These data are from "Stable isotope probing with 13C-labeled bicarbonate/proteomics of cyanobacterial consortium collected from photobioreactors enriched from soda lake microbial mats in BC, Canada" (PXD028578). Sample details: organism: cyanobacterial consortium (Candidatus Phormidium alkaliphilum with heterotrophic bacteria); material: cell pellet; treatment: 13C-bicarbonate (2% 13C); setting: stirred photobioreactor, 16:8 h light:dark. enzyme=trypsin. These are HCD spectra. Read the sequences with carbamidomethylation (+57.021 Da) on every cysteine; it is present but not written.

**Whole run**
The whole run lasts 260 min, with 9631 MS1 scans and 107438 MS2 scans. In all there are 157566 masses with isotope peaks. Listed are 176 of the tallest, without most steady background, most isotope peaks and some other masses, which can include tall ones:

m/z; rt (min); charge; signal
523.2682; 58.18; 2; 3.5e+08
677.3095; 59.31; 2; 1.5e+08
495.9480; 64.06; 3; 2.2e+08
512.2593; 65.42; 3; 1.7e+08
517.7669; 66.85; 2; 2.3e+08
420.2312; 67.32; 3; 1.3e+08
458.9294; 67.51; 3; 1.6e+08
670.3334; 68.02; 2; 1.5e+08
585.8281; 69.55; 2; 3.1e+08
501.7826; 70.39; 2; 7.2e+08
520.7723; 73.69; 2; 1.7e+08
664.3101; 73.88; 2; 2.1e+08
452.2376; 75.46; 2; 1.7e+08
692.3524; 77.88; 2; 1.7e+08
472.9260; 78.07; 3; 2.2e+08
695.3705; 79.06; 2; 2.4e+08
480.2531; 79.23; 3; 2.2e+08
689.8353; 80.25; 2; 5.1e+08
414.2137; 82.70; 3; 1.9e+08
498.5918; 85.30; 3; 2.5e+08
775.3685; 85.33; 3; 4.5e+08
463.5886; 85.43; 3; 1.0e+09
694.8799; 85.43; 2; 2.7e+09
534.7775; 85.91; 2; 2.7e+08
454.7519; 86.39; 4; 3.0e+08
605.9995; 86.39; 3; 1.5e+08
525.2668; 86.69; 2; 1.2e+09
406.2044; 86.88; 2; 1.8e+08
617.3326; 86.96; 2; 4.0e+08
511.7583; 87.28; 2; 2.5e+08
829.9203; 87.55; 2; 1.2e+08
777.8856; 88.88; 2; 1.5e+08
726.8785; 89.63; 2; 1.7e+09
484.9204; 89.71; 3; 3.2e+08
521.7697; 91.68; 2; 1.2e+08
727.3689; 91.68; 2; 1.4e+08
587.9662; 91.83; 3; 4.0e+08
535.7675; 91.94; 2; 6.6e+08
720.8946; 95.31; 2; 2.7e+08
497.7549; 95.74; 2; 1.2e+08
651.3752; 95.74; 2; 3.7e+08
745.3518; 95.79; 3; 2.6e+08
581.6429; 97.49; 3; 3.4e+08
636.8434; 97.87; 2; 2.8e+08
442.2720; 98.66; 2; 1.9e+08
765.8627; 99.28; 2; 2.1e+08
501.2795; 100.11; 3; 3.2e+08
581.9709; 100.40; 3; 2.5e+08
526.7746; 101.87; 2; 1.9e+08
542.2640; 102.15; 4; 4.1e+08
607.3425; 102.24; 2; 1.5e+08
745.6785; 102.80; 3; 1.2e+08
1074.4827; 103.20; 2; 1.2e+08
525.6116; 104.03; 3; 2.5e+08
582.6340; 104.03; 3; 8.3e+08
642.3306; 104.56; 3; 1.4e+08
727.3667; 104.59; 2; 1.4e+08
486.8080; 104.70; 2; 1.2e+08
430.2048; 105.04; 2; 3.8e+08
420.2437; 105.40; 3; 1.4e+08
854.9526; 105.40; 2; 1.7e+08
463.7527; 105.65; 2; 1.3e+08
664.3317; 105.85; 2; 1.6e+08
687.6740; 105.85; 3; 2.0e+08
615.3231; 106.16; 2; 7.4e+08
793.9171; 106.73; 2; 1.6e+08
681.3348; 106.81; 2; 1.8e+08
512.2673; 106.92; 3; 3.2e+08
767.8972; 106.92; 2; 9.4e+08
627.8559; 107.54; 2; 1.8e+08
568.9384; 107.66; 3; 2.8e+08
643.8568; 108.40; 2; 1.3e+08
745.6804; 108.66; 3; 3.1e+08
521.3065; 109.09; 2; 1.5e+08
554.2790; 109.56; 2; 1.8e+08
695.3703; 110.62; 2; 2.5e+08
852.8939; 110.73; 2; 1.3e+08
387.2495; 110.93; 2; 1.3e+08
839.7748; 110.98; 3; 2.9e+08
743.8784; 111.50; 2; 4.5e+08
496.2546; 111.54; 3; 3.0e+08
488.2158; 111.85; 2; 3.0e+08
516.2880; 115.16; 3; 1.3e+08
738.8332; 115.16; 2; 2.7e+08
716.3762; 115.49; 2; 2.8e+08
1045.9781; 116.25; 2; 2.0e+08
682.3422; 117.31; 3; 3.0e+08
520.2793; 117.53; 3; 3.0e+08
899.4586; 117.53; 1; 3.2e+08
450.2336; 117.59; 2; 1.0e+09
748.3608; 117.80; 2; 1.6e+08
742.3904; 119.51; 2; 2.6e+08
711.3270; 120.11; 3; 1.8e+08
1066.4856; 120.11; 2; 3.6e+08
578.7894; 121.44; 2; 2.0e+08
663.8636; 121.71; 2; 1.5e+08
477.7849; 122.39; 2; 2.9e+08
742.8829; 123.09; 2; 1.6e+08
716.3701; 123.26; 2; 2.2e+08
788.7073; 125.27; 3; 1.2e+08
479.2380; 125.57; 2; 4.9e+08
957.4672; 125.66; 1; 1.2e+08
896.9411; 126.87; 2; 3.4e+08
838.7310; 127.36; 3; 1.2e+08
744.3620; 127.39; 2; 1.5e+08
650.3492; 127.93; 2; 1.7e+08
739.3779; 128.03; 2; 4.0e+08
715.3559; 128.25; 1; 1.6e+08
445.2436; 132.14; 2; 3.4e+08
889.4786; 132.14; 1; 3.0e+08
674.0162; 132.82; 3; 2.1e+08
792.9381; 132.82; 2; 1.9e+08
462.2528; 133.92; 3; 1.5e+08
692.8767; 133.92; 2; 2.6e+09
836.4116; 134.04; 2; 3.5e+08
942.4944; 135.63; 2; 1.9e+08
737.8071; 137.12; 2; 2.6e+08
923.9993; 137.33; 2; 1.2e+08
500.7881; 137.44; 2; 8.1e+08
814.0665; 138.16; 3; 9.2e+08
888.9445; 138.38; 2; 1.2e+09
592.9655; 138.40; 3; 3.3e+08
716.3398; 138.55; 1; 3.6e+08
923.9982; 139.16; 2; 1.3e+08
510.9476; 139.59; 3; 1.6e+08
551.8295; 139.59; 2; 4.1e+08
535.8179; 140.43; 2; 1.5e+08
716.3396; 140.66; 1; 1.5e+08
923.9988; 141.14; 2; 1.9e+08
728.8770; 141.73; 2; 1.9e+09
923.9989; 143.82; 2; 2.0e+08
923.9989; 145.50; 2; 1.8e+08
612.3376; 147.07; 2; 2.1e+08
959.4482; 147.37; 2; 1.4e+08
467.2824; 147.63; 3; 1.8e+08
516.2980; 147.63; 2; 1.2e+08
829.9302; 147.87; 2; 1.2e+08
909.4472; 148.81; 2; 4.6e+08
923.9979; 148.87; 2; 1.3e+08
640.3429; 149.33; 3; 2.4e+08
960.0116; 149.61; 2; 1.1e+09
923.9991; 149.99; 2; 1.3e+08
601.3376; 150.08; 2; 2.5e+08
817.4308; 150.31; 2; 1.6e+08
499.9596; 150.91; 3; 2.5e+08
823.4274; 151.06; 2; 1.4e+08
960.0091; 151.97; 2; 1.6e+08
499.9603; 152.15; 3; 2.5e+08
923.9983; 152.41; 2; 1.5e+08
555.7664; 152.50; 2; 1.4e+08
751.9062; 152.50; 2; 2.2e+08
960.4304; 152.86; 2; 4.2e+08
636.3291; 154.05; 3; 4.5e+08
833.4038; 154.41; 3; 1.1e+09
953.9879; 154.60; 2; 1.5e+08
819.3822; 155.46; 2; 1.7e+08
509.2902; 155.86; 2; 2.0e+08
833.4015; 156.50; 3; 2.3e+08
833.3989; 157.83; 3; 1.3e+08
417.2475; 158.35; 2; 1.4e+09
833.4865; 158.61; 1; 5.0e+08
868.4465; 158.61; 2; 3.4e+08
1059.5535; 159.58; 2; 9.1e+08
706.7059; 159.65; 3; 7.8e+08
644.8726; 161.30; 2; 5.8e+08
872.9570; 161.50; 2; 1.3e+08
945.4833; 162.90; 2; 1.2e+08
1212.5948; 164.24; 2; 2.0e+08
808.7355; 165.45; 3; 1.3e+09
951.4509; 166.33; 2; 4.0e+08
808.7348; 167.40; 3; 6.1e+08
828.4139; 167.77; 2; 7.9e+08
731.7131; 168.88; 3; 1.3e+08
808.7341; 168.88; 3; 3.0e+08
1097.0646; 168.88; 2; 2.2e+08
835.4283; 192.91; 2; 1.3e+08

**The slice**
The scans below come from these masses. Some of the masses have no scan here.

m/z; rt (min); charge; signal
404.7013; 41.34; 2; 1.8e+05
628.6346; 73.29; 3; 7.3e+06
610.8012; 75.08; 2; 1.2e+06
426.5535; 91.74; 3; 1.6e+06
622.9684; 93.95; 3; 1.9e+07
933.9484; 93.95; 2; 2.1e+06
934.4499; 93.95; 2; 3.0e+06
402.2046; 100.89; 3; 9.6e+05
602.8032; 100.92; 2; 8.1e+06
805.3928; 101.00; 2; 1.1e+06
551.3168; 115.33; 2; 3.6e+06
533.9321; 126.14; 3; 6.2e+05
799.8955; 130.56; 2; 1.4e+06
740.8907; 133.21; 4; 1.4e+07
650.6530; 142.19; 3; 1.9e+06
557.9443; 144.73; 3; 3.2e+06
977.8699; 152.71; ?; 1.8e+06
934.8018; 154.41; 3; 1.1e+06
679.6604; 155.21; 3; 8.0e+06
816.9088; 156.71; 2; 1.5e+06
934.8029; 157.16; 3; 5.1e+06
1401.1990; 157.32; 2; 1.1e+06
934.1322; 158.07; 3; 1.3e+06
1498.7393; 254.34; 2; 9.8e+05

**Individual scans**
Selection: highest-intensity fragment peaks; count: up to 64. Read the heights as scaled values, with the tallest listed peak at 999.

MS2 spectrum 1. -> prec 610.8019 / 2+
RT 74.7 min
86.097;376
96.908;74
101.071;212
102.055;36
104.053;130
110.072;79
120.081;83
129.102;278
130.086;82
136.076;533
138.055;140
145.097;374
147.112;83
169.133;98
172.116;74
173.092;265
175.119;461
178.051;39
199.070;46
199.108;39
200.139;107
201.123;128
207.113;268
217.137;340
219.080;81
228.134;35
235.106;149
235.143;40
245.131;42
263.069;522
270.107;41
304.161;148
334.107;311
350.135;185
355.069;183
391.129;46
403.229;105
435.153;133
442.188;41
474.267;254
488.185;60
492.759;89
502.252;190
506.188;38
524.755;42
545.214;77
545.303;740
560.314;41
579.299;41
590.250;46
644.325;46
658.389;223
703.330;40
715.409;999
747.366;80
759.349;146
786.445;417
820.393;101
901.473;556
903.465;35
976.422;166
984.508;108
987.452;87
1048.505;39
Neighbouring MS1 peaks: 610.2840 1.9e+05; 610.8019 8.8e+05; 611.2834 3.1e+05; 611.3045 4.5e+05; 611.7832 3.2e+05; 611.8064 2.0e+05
Sequence: TAM(+15.99)DAGIAAVER
Match probability: 0.99
Peaks accounted for:
175.119,y1
304.161,y2
403.229,y3
474.267,y4
545.303,y5
658.389,y6
715.409,y7
786.445,y8
901.473,y9
1048.505,y10
524.755,y10(2+)
173.092,b2
435.153,b4
506.188,b5
984.508,y10-CH4SO
492.759,y10-CH4SO(2+)
488.185,b5-H2O
145.097,a2
219.080,internal AM(+15.99)
263.069,internal M(+15.99)D
334.107,internal AM(+15.99)D
391.129,internal M(+15.99)DAG
86.097,imm L/I
102.055,imm E
104.053,imm M

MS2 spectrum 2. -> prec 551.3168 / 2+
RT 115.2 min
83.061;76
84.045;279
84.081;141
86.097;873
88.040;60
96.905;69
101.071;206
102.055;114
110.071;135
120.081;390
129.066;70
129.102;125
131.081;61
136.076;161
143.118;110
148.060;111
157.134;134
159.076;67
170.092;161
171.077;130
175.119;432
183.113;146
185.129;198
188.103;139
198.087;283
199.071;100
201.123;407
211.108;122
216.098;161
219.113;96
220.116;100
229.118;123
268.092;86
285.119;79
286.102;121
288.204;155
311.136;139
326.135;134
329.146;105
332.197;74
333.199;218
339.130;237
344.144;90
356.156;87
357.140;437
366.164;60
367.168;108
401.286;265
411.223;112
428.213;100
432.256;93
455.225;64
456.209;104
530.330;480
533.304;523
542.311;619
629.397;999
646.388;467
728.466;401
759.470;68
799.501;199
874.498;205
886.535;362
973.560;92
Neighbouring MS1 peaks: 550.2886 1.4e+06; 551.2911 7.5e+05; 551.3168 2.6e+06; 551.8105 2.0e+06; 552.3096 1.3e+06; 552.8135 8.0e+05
Sequence: QSSAVVELLR
Match probability: 0.99
Peaks accounted for:
175.119,y1
288.204,y2
401.286,y3
530.330,y4
629.397,y5
728.466,y6
799.501,y7
886.535,y8
973.560,y9
216.098,b2
198.087,b2-H2O
199.071,b2-NH3
285.119,b3-H2O
286.102,b3-NH3
356.156,b4-H2O
357.140,b4-NH3
455.225,b5-H2O
456.209,b5-NH3
101.071,a1
188.103,a2
542.311,parent-H2O(2+)
131.081,internal SA-CO
159.076,internal SA
84.045,imm E-H2O
86.097,imm L/I
102.055,imm E
Further peaks fit a co-eluting peptide: EVDIITASVR (2+, m/z 551.81): b2 229.118, b3 344.144, y4 432.256, y5 533.304, y6 646.388, y7 759.470, y8 874.498

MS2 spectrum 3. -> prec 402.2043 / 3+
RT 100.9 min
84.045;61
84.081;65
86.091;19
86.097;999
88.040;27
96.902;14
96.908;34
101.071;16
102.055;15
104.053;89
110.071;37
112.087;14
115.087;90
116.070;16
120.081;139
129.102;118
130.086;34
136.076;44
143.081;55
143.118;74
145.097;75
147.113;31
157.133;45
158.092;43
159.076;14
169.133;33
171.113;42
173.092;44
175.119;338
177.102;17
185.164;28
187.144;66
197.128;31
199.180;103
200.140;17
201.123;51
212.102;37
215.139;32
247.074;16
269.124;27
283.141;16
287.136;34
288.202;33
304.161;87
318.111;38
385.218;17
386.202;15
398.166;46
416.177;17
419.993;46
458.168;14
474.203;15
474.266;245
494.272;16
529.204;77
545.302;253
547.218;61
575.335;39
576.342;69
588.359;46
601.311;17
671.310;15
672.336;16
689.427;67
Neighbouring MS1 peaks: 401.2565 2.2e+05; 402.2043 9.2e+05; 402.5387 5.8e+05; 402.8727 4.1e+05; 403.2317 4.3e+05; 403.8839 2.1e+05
Compared with scan 1, this peptide measures about 16.00 Da lighter. The peaks in common include scan 1's b2, y1, y2, y4 and y5.
Sequence: TAMDAGIAAVER
Match probability: 0.99
Peaks accounted for:
175.119,y1
304.161,y2
474.266,y4
545.302,y5
173.092,b2
547.218,b6
158.092,y1-NH3
287.136,y2-NH3
385.218,y3-H2O
386.202,y3-NH3
529.204,b6-H2O
145.097,a2
115.087,internal AA-CO
143.081,internal AA
143.118,internal GI-CO
171.113,internal GI
247.074,internal MD
318.111,internal AMD
84.045,imm E-H2O
86.097,imm L/I
88.040,imm D
102.055,imm E
104.053,imm M
112.087,imm R-NH3

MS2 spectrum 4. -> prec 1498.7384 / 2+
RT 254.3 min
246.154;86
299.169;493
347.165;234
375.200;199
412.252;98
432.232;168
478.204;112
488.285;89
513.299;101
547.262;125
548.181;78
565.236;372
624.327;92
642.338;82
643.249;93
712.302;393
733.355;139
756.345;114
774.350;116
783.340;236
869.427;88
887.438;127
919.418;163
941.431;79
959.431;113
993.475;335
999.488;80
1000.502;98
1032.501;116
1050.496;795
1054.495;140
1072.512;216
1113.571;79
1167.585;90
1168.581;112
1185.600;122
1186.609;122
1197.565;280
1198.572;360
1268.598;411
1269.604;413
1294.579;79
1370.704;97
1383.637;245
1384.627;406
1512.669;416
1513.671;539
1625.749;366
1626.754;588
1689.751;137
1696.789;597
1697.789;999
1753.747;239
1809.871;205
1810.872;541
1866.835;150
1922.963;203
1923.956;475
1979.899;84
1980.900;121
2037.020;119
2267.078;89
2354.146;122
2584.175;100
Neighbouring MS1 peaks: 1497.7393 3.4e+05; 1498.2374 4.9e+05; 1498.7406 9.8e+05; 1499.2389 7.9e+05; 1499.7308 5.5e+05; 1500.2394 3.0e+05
Sequence: FLNIVENWLLGCLEM(+15.99)DLGESVDWAR with an M+1 precursor
Match probability: 0.85
Other contenders: FLNIVEN(+0.98)WLLGCLEM(+15.99)DLGESVDWAR (confidence 0.05)
Peaks accounted for (top candidate):
246.154,y2
432.232,y3
547.262,y4
733.355,y6
919.418,y8
1032.501,y9
1294.579,y11
712.302,y12(2+)
1753.747,y15
1866.835,y16
1979.899,y17
375.200,b3
488.285,b4
1689.751,y15-CH4SO
999.488,b8-NH3
1980.900,y17 13C

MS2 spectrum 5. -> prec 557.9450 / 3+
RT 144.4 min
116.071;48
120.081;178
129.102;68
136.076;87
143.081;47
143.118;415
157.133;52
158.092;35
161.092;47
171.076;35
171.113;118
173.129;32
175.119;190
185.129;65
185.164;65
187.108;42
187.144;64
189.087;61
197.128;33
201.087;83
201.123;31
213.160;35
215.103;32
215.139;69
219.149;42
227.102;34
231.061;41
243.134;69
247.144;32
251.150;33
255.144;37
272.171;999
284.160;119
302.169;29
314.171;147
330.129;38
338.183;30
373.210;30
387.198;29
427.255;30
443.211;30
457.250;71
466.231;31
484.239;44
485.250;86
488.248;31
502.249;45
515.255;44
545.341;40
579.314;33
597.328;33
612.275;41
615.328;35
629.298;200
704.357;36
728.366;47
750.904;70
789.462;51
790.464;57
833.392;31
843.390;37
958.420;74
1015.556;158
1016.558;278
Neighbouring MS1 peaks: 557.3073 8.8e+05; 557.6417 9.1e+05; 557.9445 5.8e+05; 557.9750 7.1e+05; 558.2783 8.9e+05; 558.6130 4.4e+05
Sequence: STIAELVDDVNQDPR
Match probability: 0.99
Peaks accounted for:
175.119,y1
272.171,y2
387.198,y3
515.255,y4
629.298,y5
728.366,y6
843.390,y7
958.420,y8
189.087,b2
302.169,b3
373.210,b4
502.249,b5
615.328,b6
158.092,y1-NH3
255.144,y2-NH3
612.275,y5-NH3
171.076,b2-H2O
284.160,b3-H2O
484.239,b5-H2O
597.328,b6-H2O
161.092,a2
157.133,internal IA-CO
185.129,internal IA
185.164,internal LV-CO
187.108,internal VD-CO
187.144,internal TI-CO
197.128,internal TI-H2O
201.087,internal AE
213.160,internal LV
215.103,internal VD
215.139,internal TI
231.061,internal DD
243.134,internal EL
314.171,internal IAE
330.129,internal VDD
427.255,internal IAEL
443.211,internal LVDD

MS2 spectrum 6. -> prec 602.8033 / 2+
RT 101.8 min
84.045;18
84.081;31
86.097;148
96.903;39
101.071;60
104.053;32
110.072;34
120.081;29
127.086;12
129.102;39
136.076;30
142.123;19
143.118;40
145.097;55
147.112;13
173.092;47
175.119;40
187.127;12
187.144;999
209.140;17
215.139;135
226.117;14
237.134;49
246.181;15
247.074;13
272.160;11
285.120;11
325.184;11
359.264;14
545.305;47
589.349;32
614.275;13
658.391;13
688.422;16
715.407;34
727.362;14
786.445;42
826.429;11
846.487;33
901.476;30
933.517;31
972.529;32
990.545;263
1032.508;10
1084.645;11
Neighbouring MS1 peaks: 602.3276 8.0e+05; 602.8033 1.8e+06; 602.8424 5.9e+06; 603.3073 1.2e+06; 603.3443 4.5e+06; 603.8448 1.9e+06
The same neutral mass as scan 3, in a different charge state. Recurring here: that scan's b2, y1 and y5.
Sequence: TAMDAGIAAVER
Match probability: 0.99
Peaks accounted for:
175.119,y1
545.305,y5
658.391,y6
715.407,y7
786.445,y8
901.476,y9
1032.508,y10
173.092,b2
145.097,a2
84.045,imm E-H2O
86.097,imm L/I
104.053,imm M

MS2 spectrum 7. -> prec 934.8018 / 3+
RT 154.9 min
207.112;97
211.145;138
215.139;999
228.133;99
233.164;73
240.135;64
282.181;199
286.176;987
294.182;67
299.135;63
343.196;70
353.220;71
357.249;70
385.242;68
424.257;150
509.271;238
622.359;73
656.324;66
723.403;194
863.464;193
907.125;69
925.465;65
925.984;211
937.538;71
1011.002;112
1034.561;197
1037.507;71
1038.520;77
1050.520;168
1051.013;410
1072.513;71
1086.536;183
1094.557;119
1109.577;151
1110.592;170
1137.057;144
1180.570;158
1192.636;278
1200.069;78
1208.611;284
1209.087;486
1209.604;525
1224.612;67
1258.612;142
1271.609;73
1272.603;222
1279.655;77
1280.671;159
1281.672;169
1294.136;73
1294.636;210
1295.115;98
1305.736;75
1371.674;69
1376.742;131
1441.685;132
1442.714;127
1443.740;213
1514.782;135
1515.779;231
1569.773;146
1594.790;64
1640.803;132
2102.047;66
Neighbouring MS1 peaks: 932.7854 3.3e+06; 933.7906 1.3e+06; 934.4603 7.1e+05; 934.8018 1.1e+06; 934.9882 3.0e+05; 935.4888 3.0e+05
Sequence: TLAVGSTAPDFTAKDTN(+0.98)GDTITLSQFK with an M+2 precursor
Match probability: 0.90
Peaks accounted for:
294.182,y2
509.271,y4
622.359,y5
723.403,y6
937.538,y8
1109.577,y10
1224.612,y11
1050.520,y19(2+)
215.139,b2
286.176,b3
385.242,b4
1034.561,y9-H2O
1200.069,y23-NH3(2+)
424.257,b5-H2O
357.249,a4
228.133,internal AVG
1051.013,y19(2+) 13C

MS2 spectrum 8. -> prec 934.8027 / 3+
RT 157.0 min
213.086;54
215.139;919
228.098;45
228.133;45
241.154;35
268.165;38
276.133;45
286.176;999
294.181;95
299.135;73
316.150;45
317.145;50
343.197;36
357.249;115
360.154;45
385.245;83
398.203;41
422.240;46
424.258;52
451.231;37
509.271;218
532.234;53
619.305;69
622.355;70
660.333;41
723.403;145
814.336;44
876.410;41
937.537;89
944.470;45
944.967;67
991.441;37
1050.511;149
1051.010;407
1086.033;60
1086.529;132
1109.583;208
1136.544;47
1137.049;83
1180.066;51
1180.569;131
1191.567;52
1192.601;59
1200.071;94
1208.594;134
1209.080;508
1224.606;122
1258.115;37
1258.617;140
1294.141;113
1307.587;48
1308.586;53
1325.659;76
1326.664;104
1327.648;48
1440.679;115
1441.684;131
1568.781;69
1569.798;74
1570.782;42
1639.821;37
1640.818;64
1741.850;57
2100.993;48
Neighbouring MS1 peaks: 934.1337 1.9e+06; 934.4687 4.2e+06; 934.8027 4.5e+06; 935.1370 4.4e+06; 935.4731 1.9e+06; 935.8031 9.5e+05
Sequence: TLAVGSTAPDFTAKDTN(+0.98)GDTITLSQFK with an M+2 precursor
Match probability: 0.90
Peaks accounted for:
294.181,y2
422.240,y3
509.271,y4
622.355,y5
723.403,y6
937.537,y8
1109.583,y10
1224.606,y11
1325.659,y12
1440.679,y13
1568.781,y14
1639.821,y15
944.470,y17(2+)
1050.511,y19(2+)
1086.033,y20(2+)
1136.544,y21(2+)
1180.066,y22(2+)
1258.115,y24(2+)
215.139,b2
286.176,b3
385.245,b4
1327.648,b26(2+)
1200.071,y23-NH3(2+)
268.165,b3-H2O
424.258,b5-H2O
357.249,a4
213.086,internal PD
228.133,internal AVG
276.133,internal QF
317.145,internal GSTA
360.154,internal PDF
660.333,internal PDFTAK
944.967,y17(2+) 13C
1051.010,y19(2+) 13C
1086.529,y20(2+) 13C
1137.049,y21(2+) 13C
1180.569,y22(2+) 13C
1258.617,y24(2+) 13C
1326.664,y12 13C
1441.684,y13 13C
1640.818,y15 13C

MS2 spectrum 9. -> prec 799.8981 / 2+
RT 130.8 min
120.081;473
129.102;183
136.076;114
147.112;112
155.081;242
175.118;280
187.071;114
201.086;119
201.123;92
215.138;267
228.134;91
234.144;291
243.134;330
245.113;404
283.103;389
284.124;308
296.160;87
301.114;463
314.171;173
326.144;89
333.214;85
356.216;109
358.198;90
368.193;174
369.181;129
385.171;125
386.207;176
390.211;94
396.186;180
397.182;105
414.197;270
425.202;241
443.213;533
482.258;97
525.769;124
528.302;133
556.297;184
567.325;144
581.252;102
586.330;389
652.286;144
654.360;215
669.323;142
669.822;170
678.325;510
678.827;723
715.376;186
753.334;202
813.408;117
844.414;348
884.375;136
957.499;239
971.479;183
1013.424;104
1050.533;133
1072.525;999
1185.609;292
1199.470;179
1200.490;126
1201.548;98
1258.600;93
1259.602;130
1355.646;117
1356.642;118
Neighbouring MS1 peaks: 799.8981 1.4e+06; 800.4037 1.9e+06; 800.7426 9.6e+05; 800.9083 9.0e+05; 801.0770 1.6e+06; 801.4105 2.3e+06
Sequence: EGNLIDIEEPVSQR
Match probability: 0.90
Peaks accounted for:
175.118,y1
390.211,y3
586.330,y5
715.376,y6
844.414,y7
957.499,y8
1072.525,y9
1185.609,y10
187.071,b2
301.114,b3
414.197,b4
283.103,b3-H2O
396.186,b4-H2O

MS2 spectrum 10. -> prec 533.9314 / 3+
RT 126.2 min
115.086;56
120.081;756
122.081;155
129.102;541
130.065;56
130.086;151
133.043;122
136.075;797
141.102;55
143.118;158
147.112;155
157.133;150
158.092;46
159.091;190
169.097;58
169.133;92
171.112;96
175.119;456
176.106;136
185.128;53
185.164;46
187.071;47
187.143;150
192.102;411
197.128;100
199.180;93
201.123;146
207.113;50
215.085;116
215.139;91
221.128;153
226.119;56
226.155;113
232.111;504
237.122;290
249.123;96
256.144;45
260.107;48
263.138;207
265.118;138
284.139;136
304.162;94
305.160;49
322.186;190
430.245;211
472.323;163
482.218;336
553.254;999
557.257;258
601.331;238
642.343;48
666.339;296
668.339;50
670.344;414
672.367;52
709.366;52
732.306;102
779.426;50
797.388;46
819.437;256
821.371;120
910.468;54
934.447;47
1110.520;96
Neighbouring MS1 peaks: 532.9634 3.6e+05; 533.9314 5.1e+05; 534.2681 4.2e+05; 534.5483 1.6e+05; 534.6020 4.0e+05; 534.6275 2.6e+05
Sequence: YTPKDTDLLACFR
Match probability: 0.99
Peaks accounted for:
175.119,y1
322.186,y2
482.218,y3
553.254,y4
666.339,y5
779.426,y6
1110.520,y9
668.339,y11(2+)
265.118,b2
821.371,b7
934.447,b8
158.092,y1-NH3
305.160,y2-NH3
237.122,a2
157.133,internal LA-CO
185.128,internal LA
226.155,internal PK
557.257,internal PKDTD
670.344,internal PKDTDL
120.081,imm F
133.043,imm C(cam)
136.075,imm Y

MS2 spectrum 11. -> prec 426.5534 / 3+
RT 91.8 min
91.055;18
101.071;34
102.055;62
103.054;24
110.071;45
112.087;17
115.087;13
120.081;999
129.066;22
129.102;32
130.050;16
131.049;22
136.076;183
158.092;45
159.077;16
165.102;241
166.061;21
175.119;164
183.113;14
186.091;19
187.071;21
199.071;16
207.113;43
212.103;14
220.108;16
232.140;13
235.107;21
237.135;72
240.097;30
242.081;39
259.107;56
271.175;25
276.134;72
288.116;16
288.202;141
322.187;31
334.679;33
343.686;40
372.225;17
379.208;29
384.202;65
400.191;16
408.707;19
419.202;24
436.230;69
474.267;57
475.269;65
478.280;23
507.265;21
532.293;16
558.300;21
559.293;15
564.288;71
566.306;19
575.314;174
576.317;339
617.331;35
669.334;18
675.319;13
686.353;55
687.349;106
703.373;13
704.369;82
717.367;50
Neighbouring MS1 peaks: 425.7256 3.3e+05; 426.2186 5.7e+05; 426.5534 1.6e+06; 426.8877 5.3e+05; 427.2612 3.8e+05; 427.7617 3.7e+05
Sequence: VHFLSEGANFR with an M+1 precursor
Match probability: 0.99
Peaks accounted for:
175.119,y1
322.187,y2
436.230,y3
507.265,y4
564.288,y5
237.135,b2
384.202,b3
158.092,y1-NH3
419.202,y3-NH3
675.319,y6-H2O
566.306,b5-H2O
102.055,imm E
110.071,imm H
112.087,imm R-NH3
120.081,imm F

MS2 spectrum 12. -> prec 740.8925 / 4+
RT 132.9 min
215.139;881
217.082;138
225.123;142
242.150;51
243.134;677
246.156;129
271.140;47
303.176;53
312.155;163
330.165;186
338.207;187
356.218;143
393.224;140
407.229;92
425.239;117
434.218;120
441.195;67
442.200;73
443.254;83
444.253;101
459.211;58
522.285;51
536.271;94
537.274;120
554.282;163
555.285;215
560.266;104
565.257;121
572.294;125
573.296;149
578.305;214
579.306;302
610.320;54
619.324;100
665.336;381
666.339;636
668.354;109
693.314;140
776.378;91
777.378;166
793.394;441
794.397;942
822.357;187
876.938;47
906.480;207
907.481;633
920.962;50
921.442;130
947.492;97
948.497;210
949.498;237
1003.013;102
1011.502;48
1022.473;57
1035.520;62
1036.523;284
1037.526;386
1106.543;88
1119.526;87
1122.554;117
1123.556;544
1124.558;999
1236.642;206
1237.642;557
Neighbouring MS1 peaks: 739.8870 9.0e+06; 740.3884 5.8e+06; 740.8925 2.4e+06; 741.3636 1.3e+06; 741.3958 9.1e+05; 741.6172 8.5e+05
Sequence: GPRVVTPETKAAM(+15.99)QEILSEIQSGQFAR with an M+1 precursor
Match probability: 0.90
Peaks accounted for:
246.156,y2
393.224,y3
578.305,y5
665.336,y6
793.394,y7
906.480,y8
1035.520,y9
1122.554,y10
876.938,y15(2+)
1003.013,y18-H2O(2+)
312.155,internal LSE-H2O
330.165,internal LSE
338.207,internal EIL-H2O
356.218,internal EIL
443.254,internal EILS
579.306,y5 13C
666.339,y6 13C
794.397,y7 13C
907.481,y8 13C
1036.523,y9 13C
1123.556,y10 13C

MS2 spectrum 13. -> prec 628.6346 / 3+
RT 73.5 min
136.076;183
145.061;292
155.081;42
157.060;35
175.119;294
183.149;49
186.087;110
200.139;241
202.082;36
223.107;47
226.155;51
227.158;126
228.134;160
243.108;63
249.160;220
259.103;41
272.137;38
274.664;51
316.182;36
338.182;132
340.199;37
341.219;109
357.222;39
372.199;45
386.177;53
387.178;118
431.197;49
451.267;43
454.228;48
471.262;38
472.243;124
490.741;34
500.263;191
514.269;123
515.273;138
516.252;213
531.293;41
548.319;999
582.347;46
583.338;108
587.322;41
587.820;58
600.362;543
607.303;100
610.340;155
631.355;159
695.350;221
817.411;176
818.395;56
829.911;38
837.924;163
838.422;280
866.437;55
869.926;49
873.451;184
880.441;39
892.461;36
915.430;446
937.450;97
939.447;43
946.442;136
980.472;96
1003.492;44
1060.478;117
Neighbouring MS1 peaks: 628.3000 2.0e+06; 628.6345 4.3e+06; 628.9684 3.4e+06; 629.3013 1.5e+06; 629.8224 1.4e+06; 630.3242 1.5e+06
Sequence: SGGGTRPGFEGGQM(+15.99)PLYR with an M+1 precursor
Match probability: 0.99
Peaks accounted for:
175.119,y1
338.182,y2
451.267,y3
548.319,y4
274.664,y4(2+)
695.350,y5
880.441,y7
937.450,y8
869.926,y16(2+)
145.061,b2
202.082,b3
259.103,b4
516.252,b6
946.442,b10
1060.478,b12
531.293,y4-NH3
631.355,y5-CH4SO
837.924,y16-CH4SO(2+)
243.108,internal GGQ
372.199,internal GGTR
136.076,imm Y
838.422,y16-CH4SO(2+) 13C

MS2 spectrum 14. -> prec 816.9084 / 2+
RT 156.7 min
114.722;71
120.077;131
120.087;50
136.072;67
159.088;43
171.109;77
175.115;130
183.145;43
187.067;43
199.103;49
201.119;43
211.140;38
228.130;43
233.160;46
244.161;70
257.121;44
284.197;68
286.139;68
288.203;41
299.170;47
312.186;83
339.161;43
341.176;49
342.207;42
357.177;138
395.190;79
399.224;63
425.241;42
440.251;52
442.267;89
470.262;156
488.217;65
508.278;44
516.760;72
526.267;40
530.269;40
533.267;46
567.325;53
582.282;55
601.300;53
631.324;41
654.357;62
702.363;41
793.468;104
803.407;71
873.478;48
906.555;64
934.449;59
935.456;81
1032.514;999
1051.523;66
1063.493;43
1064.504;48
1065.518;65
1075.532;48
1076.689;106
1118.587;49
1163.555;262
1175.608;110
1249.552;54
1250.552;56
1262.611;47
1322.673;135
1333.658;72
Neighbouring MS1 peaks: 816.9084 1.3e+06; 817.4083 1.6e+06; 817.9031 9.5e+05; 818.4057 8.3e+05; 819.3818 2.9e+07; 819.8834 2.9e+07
Sequence: ADLGLMPSQMAETIR
Match probability: 0.90
Peaks accounted for:
288.203,y2
935.456,y8
1032.514,y9
516.760,y9(2+)
1163.555,y10
582.282,y10(2+)
1333.658,y12
357.177,b4
470.262,b5
601.300,b6
702.363,y6-H2O
442.267,a5
284.197,internal LGL
286.139,internal DLG
399.224,internal DLGL
Further peaks fit a co-eluting peptide: TPIFGGSTGGLLSAAER (2+, m/z 817.43): y5 533.267, y9 873.478, y12 1118.587, y13 1175.608, y14 1322.673

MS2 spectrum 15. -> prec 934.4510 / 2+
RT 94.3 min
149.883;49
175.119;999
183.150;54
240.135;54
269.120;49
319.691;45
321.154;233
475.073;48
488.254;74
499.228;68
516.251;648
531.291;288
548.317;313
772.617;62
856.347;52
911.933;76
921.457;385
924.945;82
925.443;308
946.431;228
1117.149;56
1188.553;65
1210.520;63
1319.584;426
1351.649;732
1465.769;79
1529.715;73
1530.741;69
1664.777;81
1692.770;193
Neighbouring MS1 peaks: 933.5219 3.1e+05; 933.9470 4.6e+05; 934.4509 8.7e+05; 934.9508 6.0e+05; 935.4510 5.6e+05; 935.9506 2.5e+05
Sequence: SGGGTRPGFEGGQMPLYR with an M+1 precursor
Match probability: 0.90
Peaks accounted for:
175.119,y1
548.317,y4
921.457,y8
1351.649,y12
516.251,b6
946.431,b10
1188.553,b13
1319.584,b14
1529.715,b16
1692.770,b17
321.154,y2-NH3
531.291,y4-NH3
499.228,b6-NH3
488.254,a6
1664.777,a17
924.945,parent-H2O(2+)
925.443,parent-NH3(2+)

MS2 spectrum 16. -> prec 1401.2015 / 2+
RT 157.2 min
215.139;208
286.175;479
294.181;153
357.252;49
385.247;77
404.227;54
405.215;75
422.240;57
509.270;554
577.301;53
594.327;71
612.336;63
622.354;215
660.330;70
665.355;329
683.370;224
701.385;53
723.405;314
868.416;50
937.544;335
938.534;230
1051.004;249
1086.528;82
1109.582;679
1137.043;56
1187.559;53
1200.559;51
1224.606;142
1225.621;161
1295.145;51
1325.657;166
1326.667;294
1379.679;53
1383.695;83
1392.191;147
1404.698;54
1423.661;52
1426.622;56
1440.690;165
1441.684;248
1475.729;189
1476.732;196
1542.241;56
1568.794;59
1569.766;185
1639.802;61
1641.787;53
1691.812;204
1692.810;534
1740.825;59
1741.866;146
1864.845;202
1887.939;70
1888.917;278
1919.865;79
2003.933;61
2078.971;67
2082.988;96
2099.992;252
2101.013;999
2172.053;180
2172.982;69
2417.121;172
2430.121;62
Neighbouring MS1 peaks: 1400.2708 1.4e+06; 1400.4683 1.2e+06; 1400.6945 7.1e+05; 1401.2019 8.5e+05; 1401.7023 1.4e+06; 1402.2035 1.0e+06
Sequence: TLAVGSTAPDFTAKDTN(+0.98)GDTITLSQFK with an M+1 precursor
Match probability: 0.90
Peaks accounted for:
294.181,y2
422.240,y3
509.270,y4
622.354,y5
723.405,y6
937.544,y8
1109.582,y10
1224.606,y11
1325.657,y12
1440.690,y13
1568.794,y14
1639.802,y15
1887.939,y17
2099.992,y19
215.139,b2
286.175,b3
385.247,b4
701.385,b8
1475.729,b15
1691.812,b17
404.227,y3-H2O
405.215,y3-NH3
1423.661,y13-NH3
2082.988,y19-NH3
612.336,b7-H2O
683.370,b8-H2O
357.252,a4
1392.191,parent-NH3(2+)
660.330,internal PDFTAK
1326.667,y12 13C
1441.684,y13 13C
1476.732,b15 13C
1692.810,b17 13C

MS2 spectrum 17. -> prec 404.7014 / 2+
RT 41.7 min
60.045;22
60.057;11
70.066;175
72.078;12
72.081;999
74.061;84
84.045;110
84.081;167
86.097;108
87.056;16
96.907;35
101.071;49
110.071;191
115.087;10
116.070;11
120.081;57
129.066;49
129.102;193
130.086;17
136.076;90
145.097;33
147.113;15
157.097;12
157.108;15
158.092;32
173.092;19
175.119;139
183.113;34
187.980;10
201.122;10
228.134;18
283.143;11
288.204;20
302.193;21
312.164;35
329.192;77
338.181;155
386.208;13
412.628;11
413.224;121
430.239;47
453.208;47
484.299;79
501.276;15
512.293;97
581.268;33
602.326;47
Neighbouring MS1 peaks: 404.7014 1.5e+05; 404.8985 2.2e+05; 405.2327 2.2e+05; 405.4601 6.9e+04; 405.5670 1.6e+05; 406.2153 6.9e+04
Sequence: AGVQDYR
Match probability: 0.99
Peaks accounted for:
175.119,y1
338.181,y2
453.208,y3
581.268,y4
129.066,b2
228.134,b3
157.108,y1-H2O
158.092,y1-NH3
101.071,a2
129.102,internal GV-CO
157.097,internal GV
72.081,imm V
84.045,imm Q-NH3
136.076,imm Y

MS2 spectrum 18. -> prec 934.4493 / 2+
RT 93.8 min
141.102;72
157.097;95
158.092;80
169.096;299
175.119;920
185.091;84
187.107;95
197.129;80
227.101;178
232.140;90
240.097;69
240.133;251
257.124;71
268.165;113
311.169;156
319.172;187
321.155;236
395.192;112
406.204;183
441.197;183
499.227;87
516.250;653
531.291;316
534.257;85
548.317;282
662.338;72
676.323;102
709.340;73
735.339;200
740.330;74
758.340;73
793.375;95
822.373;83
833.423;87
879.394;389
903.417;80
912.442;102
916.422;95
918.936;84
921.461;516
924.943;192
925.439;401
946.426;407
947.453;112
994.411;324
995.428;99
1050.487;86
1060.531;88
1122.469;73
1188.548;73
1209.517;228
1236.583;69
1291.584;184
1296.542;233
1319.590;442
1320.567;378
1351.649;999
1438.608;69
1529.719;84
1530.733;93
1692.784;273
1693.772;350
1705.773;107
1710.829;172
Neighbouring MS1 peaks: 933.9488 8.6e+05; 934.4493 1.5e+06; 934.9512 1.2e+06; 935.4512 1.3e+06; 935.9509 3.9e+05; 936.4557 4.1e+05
Sequence: SGGGTRPGFEGGQMPLYR with an M+1 precursor
Match probability: 0.90
Peaks accounted for:
175.119,y1
548.317,y4
921.461,y8
1050.487,y9
1351.649,y12
676.323,y12(2+)
833.423,y15(2+)
516.250,b6
946.426,b10
1188.548,b13
1319.590,b14
1529.719,b16
1692.784,b17
158.092,y1-NH3
321.155,y2-NH3
531.291,y4-NH3
662.338,y5-NH3
1236.583,y11-H2O
499.227,b6-NH3
1291.584,a14
924.943,parent-H2O(2+)
925.439,parent-NH3(2+)
1530.733,b16 13C

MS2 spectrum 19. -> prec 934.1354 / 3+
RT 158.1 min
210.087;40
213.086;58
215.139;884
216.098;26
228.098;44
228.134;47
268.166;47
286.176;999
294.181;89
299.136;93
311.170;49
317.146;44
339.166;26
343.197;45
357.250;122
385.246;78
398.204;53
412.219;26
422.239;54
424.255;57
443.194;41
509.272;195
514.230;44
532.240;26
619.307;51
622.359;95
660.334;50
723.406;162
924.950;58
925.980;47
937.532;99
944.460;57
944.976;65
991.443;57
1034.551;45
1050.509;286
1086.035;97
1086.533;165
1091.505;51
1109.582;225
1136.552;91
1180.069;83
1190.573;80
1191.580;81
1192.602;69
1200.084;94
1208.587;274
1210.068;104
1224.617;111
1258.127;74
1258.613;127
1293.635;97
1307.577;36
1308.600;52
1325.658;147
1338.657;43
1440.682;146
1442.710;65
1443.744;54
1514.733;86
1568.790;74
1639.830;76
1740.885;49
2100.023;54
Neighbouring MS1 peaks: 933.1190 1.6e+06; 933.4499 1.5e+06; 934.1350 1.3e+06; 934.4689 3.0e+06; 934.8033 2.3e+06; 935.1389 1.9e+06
Sequence: TLAVGSTAPDFTAKDTN(+0.98)GDTITLSQFK
Match probability: 0.99
Peaks accounted for:
294.181,y2
422.239,y3
509.272,y4
622.359,y5
723.406,y6
937.532,y8
1109.582,y10
1224.617,y11
1325.658,y12
1440.682,y13
1568.790,y14
1639.830,y15
1740.885,y16
944.460,y17(2+)
2100.023,y19
1050.509,y19(2+)
1086.035,y20(2+)
1136.552,y21(2+)
1180.069,y22(2+)
1208.587,y23(2+)
1258.127,y24(2+)
1293.635,y25(2+)
215.139,b2
286.176,b3
385.246,b4
1034.551,y9-H2O
1200.084,y23-NH3(2+)
268.166,b3-H2O
424.255,b5-H2O
357.250,a4
213.086,internal PD
216.098,internal SQ
228.134,internal AVG
317.146,internal GSTA
532.240,internal PDFTA
660.334,internal PDFTAK
1086.533,y20(2+) 13C

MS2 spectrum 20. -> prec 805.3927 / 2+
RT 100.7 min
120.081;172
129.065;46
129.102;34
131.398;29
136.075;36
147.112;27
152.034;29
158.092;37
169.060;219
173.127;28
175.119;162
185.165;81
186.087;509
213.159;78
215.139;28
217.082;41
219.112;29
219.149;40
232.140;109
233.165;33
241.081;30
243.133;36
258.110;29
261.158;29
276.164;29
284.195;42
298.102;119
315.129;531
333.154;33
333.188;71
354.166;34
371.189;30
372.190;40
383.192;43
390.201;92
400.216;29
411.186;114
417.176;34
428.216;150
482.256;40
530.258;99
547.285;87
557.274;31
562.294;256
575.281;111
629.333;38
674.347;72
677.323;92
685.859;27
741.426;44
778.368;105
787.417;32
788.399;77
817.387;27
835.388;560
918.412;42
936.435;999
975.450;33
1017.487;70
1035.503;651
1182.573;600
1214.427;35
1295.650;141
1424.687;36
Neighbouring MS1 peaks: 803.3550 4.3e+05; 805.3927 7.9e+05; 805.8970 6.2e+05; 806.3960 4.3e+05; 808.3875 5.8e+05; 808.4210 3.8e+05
Sequence: GQELFISGTDSQTAR
Match probability: 0.99
Peaks accounted for:
175.119,y1
562.294,y5
677.323,y6
778.368,y7
835.388,y8
1035.503,y10
1182.573,y11
1295.650,y12
1424.687,y13
186.087,b2
315.129,b3
428.216,b4
575.281,b5
1017.487,y10-H2O
169.060,b2-NH3
298.102,b3-NH3
411.186,b4-NH3
557.274,b5-H2O
158.092,a2
400.216,a4
547.285,a5
215.139,internal EL-CO
217.082,internal TD
233.165,internal LF-CO
243.133,internal EL
258.110,internal QE
261.158,internal LF
371.189,internal QEL
372.190,internal ELF-H2O
390.201,internal ELF
120.081,imm F

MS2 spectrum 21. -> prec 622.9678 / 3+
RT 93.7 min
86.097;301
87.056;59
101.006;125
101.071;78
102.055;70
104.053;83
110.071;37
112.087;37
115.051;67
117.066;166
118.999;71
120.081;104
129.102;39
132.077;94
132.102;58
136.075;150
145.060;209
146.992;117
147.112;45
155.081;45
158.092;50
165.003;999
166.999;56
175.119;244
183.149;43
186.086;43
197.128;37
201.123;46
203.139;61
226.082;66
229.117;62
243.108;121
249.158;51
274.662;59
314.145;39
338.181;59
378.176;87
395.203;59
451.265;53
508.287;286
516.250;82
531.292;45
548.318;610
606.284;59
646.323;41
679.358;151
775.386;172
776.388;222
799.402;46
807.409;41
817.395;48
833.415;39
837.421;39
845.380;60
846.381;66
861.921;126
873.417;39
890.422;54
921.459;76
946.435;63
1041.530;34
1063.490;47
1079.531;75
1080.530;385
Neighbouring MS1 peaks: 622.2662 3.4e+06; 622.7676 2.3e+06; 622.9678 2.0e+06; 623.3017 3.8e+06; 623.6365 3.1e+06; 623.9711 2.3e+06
Sequence: SGGGTRPGFEGGQMPLYR
Match probability: 0.99
Peaks accounted for:
175.119,y1
338.181,y2
451.265,y3
548.318,y4
274.662,y4(2+)
679.358,y5
807.409,y6
921.459,y8
833.415,y15(2+)
861.921,y16(2+)
145.060,b2
516.250,b6
817.395,b9
946.435,b10
158.092,y1-NH3
531.292,y4-NH3
117.066,a2
243.108,internal GGQ
86.097,imm L/I
101.071,imm Q
102.055,imm E
104.053,imm M
112.087,imm R-NH3
120.081,imm F
136.075,imm Y

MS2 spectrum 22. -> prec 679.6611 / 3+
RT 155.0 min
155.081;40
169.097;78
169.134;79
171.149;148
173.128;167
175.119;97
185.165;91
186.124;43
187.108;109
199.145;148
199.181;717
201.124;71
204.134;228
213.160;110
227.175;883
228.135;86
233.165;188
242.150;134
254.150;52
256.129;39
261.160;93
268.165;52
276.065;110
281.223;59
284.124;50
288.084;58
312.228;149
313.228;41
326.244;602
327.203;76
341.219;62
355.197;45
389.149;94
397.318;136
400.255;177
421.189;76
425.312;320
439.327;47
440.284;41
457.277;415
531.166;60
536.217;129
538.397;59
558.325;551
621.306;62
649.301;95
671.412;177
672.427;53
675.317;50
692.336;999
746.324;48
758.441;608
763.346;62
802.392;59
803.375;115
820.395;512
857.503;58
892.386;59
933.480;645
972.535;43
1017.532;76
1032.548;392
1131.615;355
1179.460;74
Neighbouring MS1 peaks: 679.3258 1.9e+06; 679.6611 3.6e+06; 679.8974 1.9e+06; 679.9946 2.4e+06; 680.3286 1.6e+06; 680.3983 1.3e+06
Sequence: unassigned

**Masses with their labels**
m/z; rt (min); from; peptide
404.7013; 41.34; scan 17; AGVQDYR
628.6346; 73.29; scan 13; SGGGTRPGFEGGQM(+15.99)PLYR with an M+1 precursor
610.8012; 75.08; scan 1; TAM(+15.99)DAGIAAVER
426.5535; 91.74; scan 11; VHFLSEGANFR with an M+1 precursor
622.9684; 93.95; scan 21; SGGGTRPGFEGGQMPLYR
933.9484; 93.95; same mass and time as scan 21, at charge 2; SGGGTRPGFEGGQMPLYR
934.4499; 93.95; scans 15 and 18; SGGGTRPGFEGGQMPLYR with an M+1 precursor
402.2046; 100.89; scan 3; TAMDAGIAAVER
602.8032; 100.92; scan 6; TAMDAGIAAVER
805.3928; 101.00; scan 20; GQELFISGTDSQTAR
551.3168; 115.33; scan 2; QSSAVVELLR
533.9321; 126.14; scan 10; YTPKDTDLLACFR
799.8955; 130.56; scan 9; EGNLIDIEEPVSQR
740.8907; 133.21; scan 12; GPRVVTPETKAAM(+15.99)QEILSEIQSGQFAR with an M+1 precursor
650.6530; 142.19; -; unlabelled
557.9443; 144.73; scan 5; STIAELVDDVNQDPR
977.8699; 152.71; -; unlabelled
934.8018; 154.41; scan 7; TLAVGSTAPDFTAKDTN(+0.98)GDTITLSQFK with an M+2 precursor
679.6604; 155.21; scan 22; unlabelled
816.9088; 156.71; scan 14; ADLGLMPSQMAETIR
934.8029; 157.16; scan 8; TLAVGSTAPDFTAKDTN(+0.98)GDTITLSQFK with an M+2 precursor
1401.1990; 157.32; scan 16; TLAVGSTAPDFTAKDTN(+0.98)GDTITLSQFK with an M+1 precursor
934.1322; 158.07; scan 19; TLAVGSTAPDFTAKDTN(+0.98)GDTITLSQFK
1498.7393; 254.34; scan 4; FLNIVENWLLGCLEM(+15.99)DLGESVDWAR with an M+1 precursor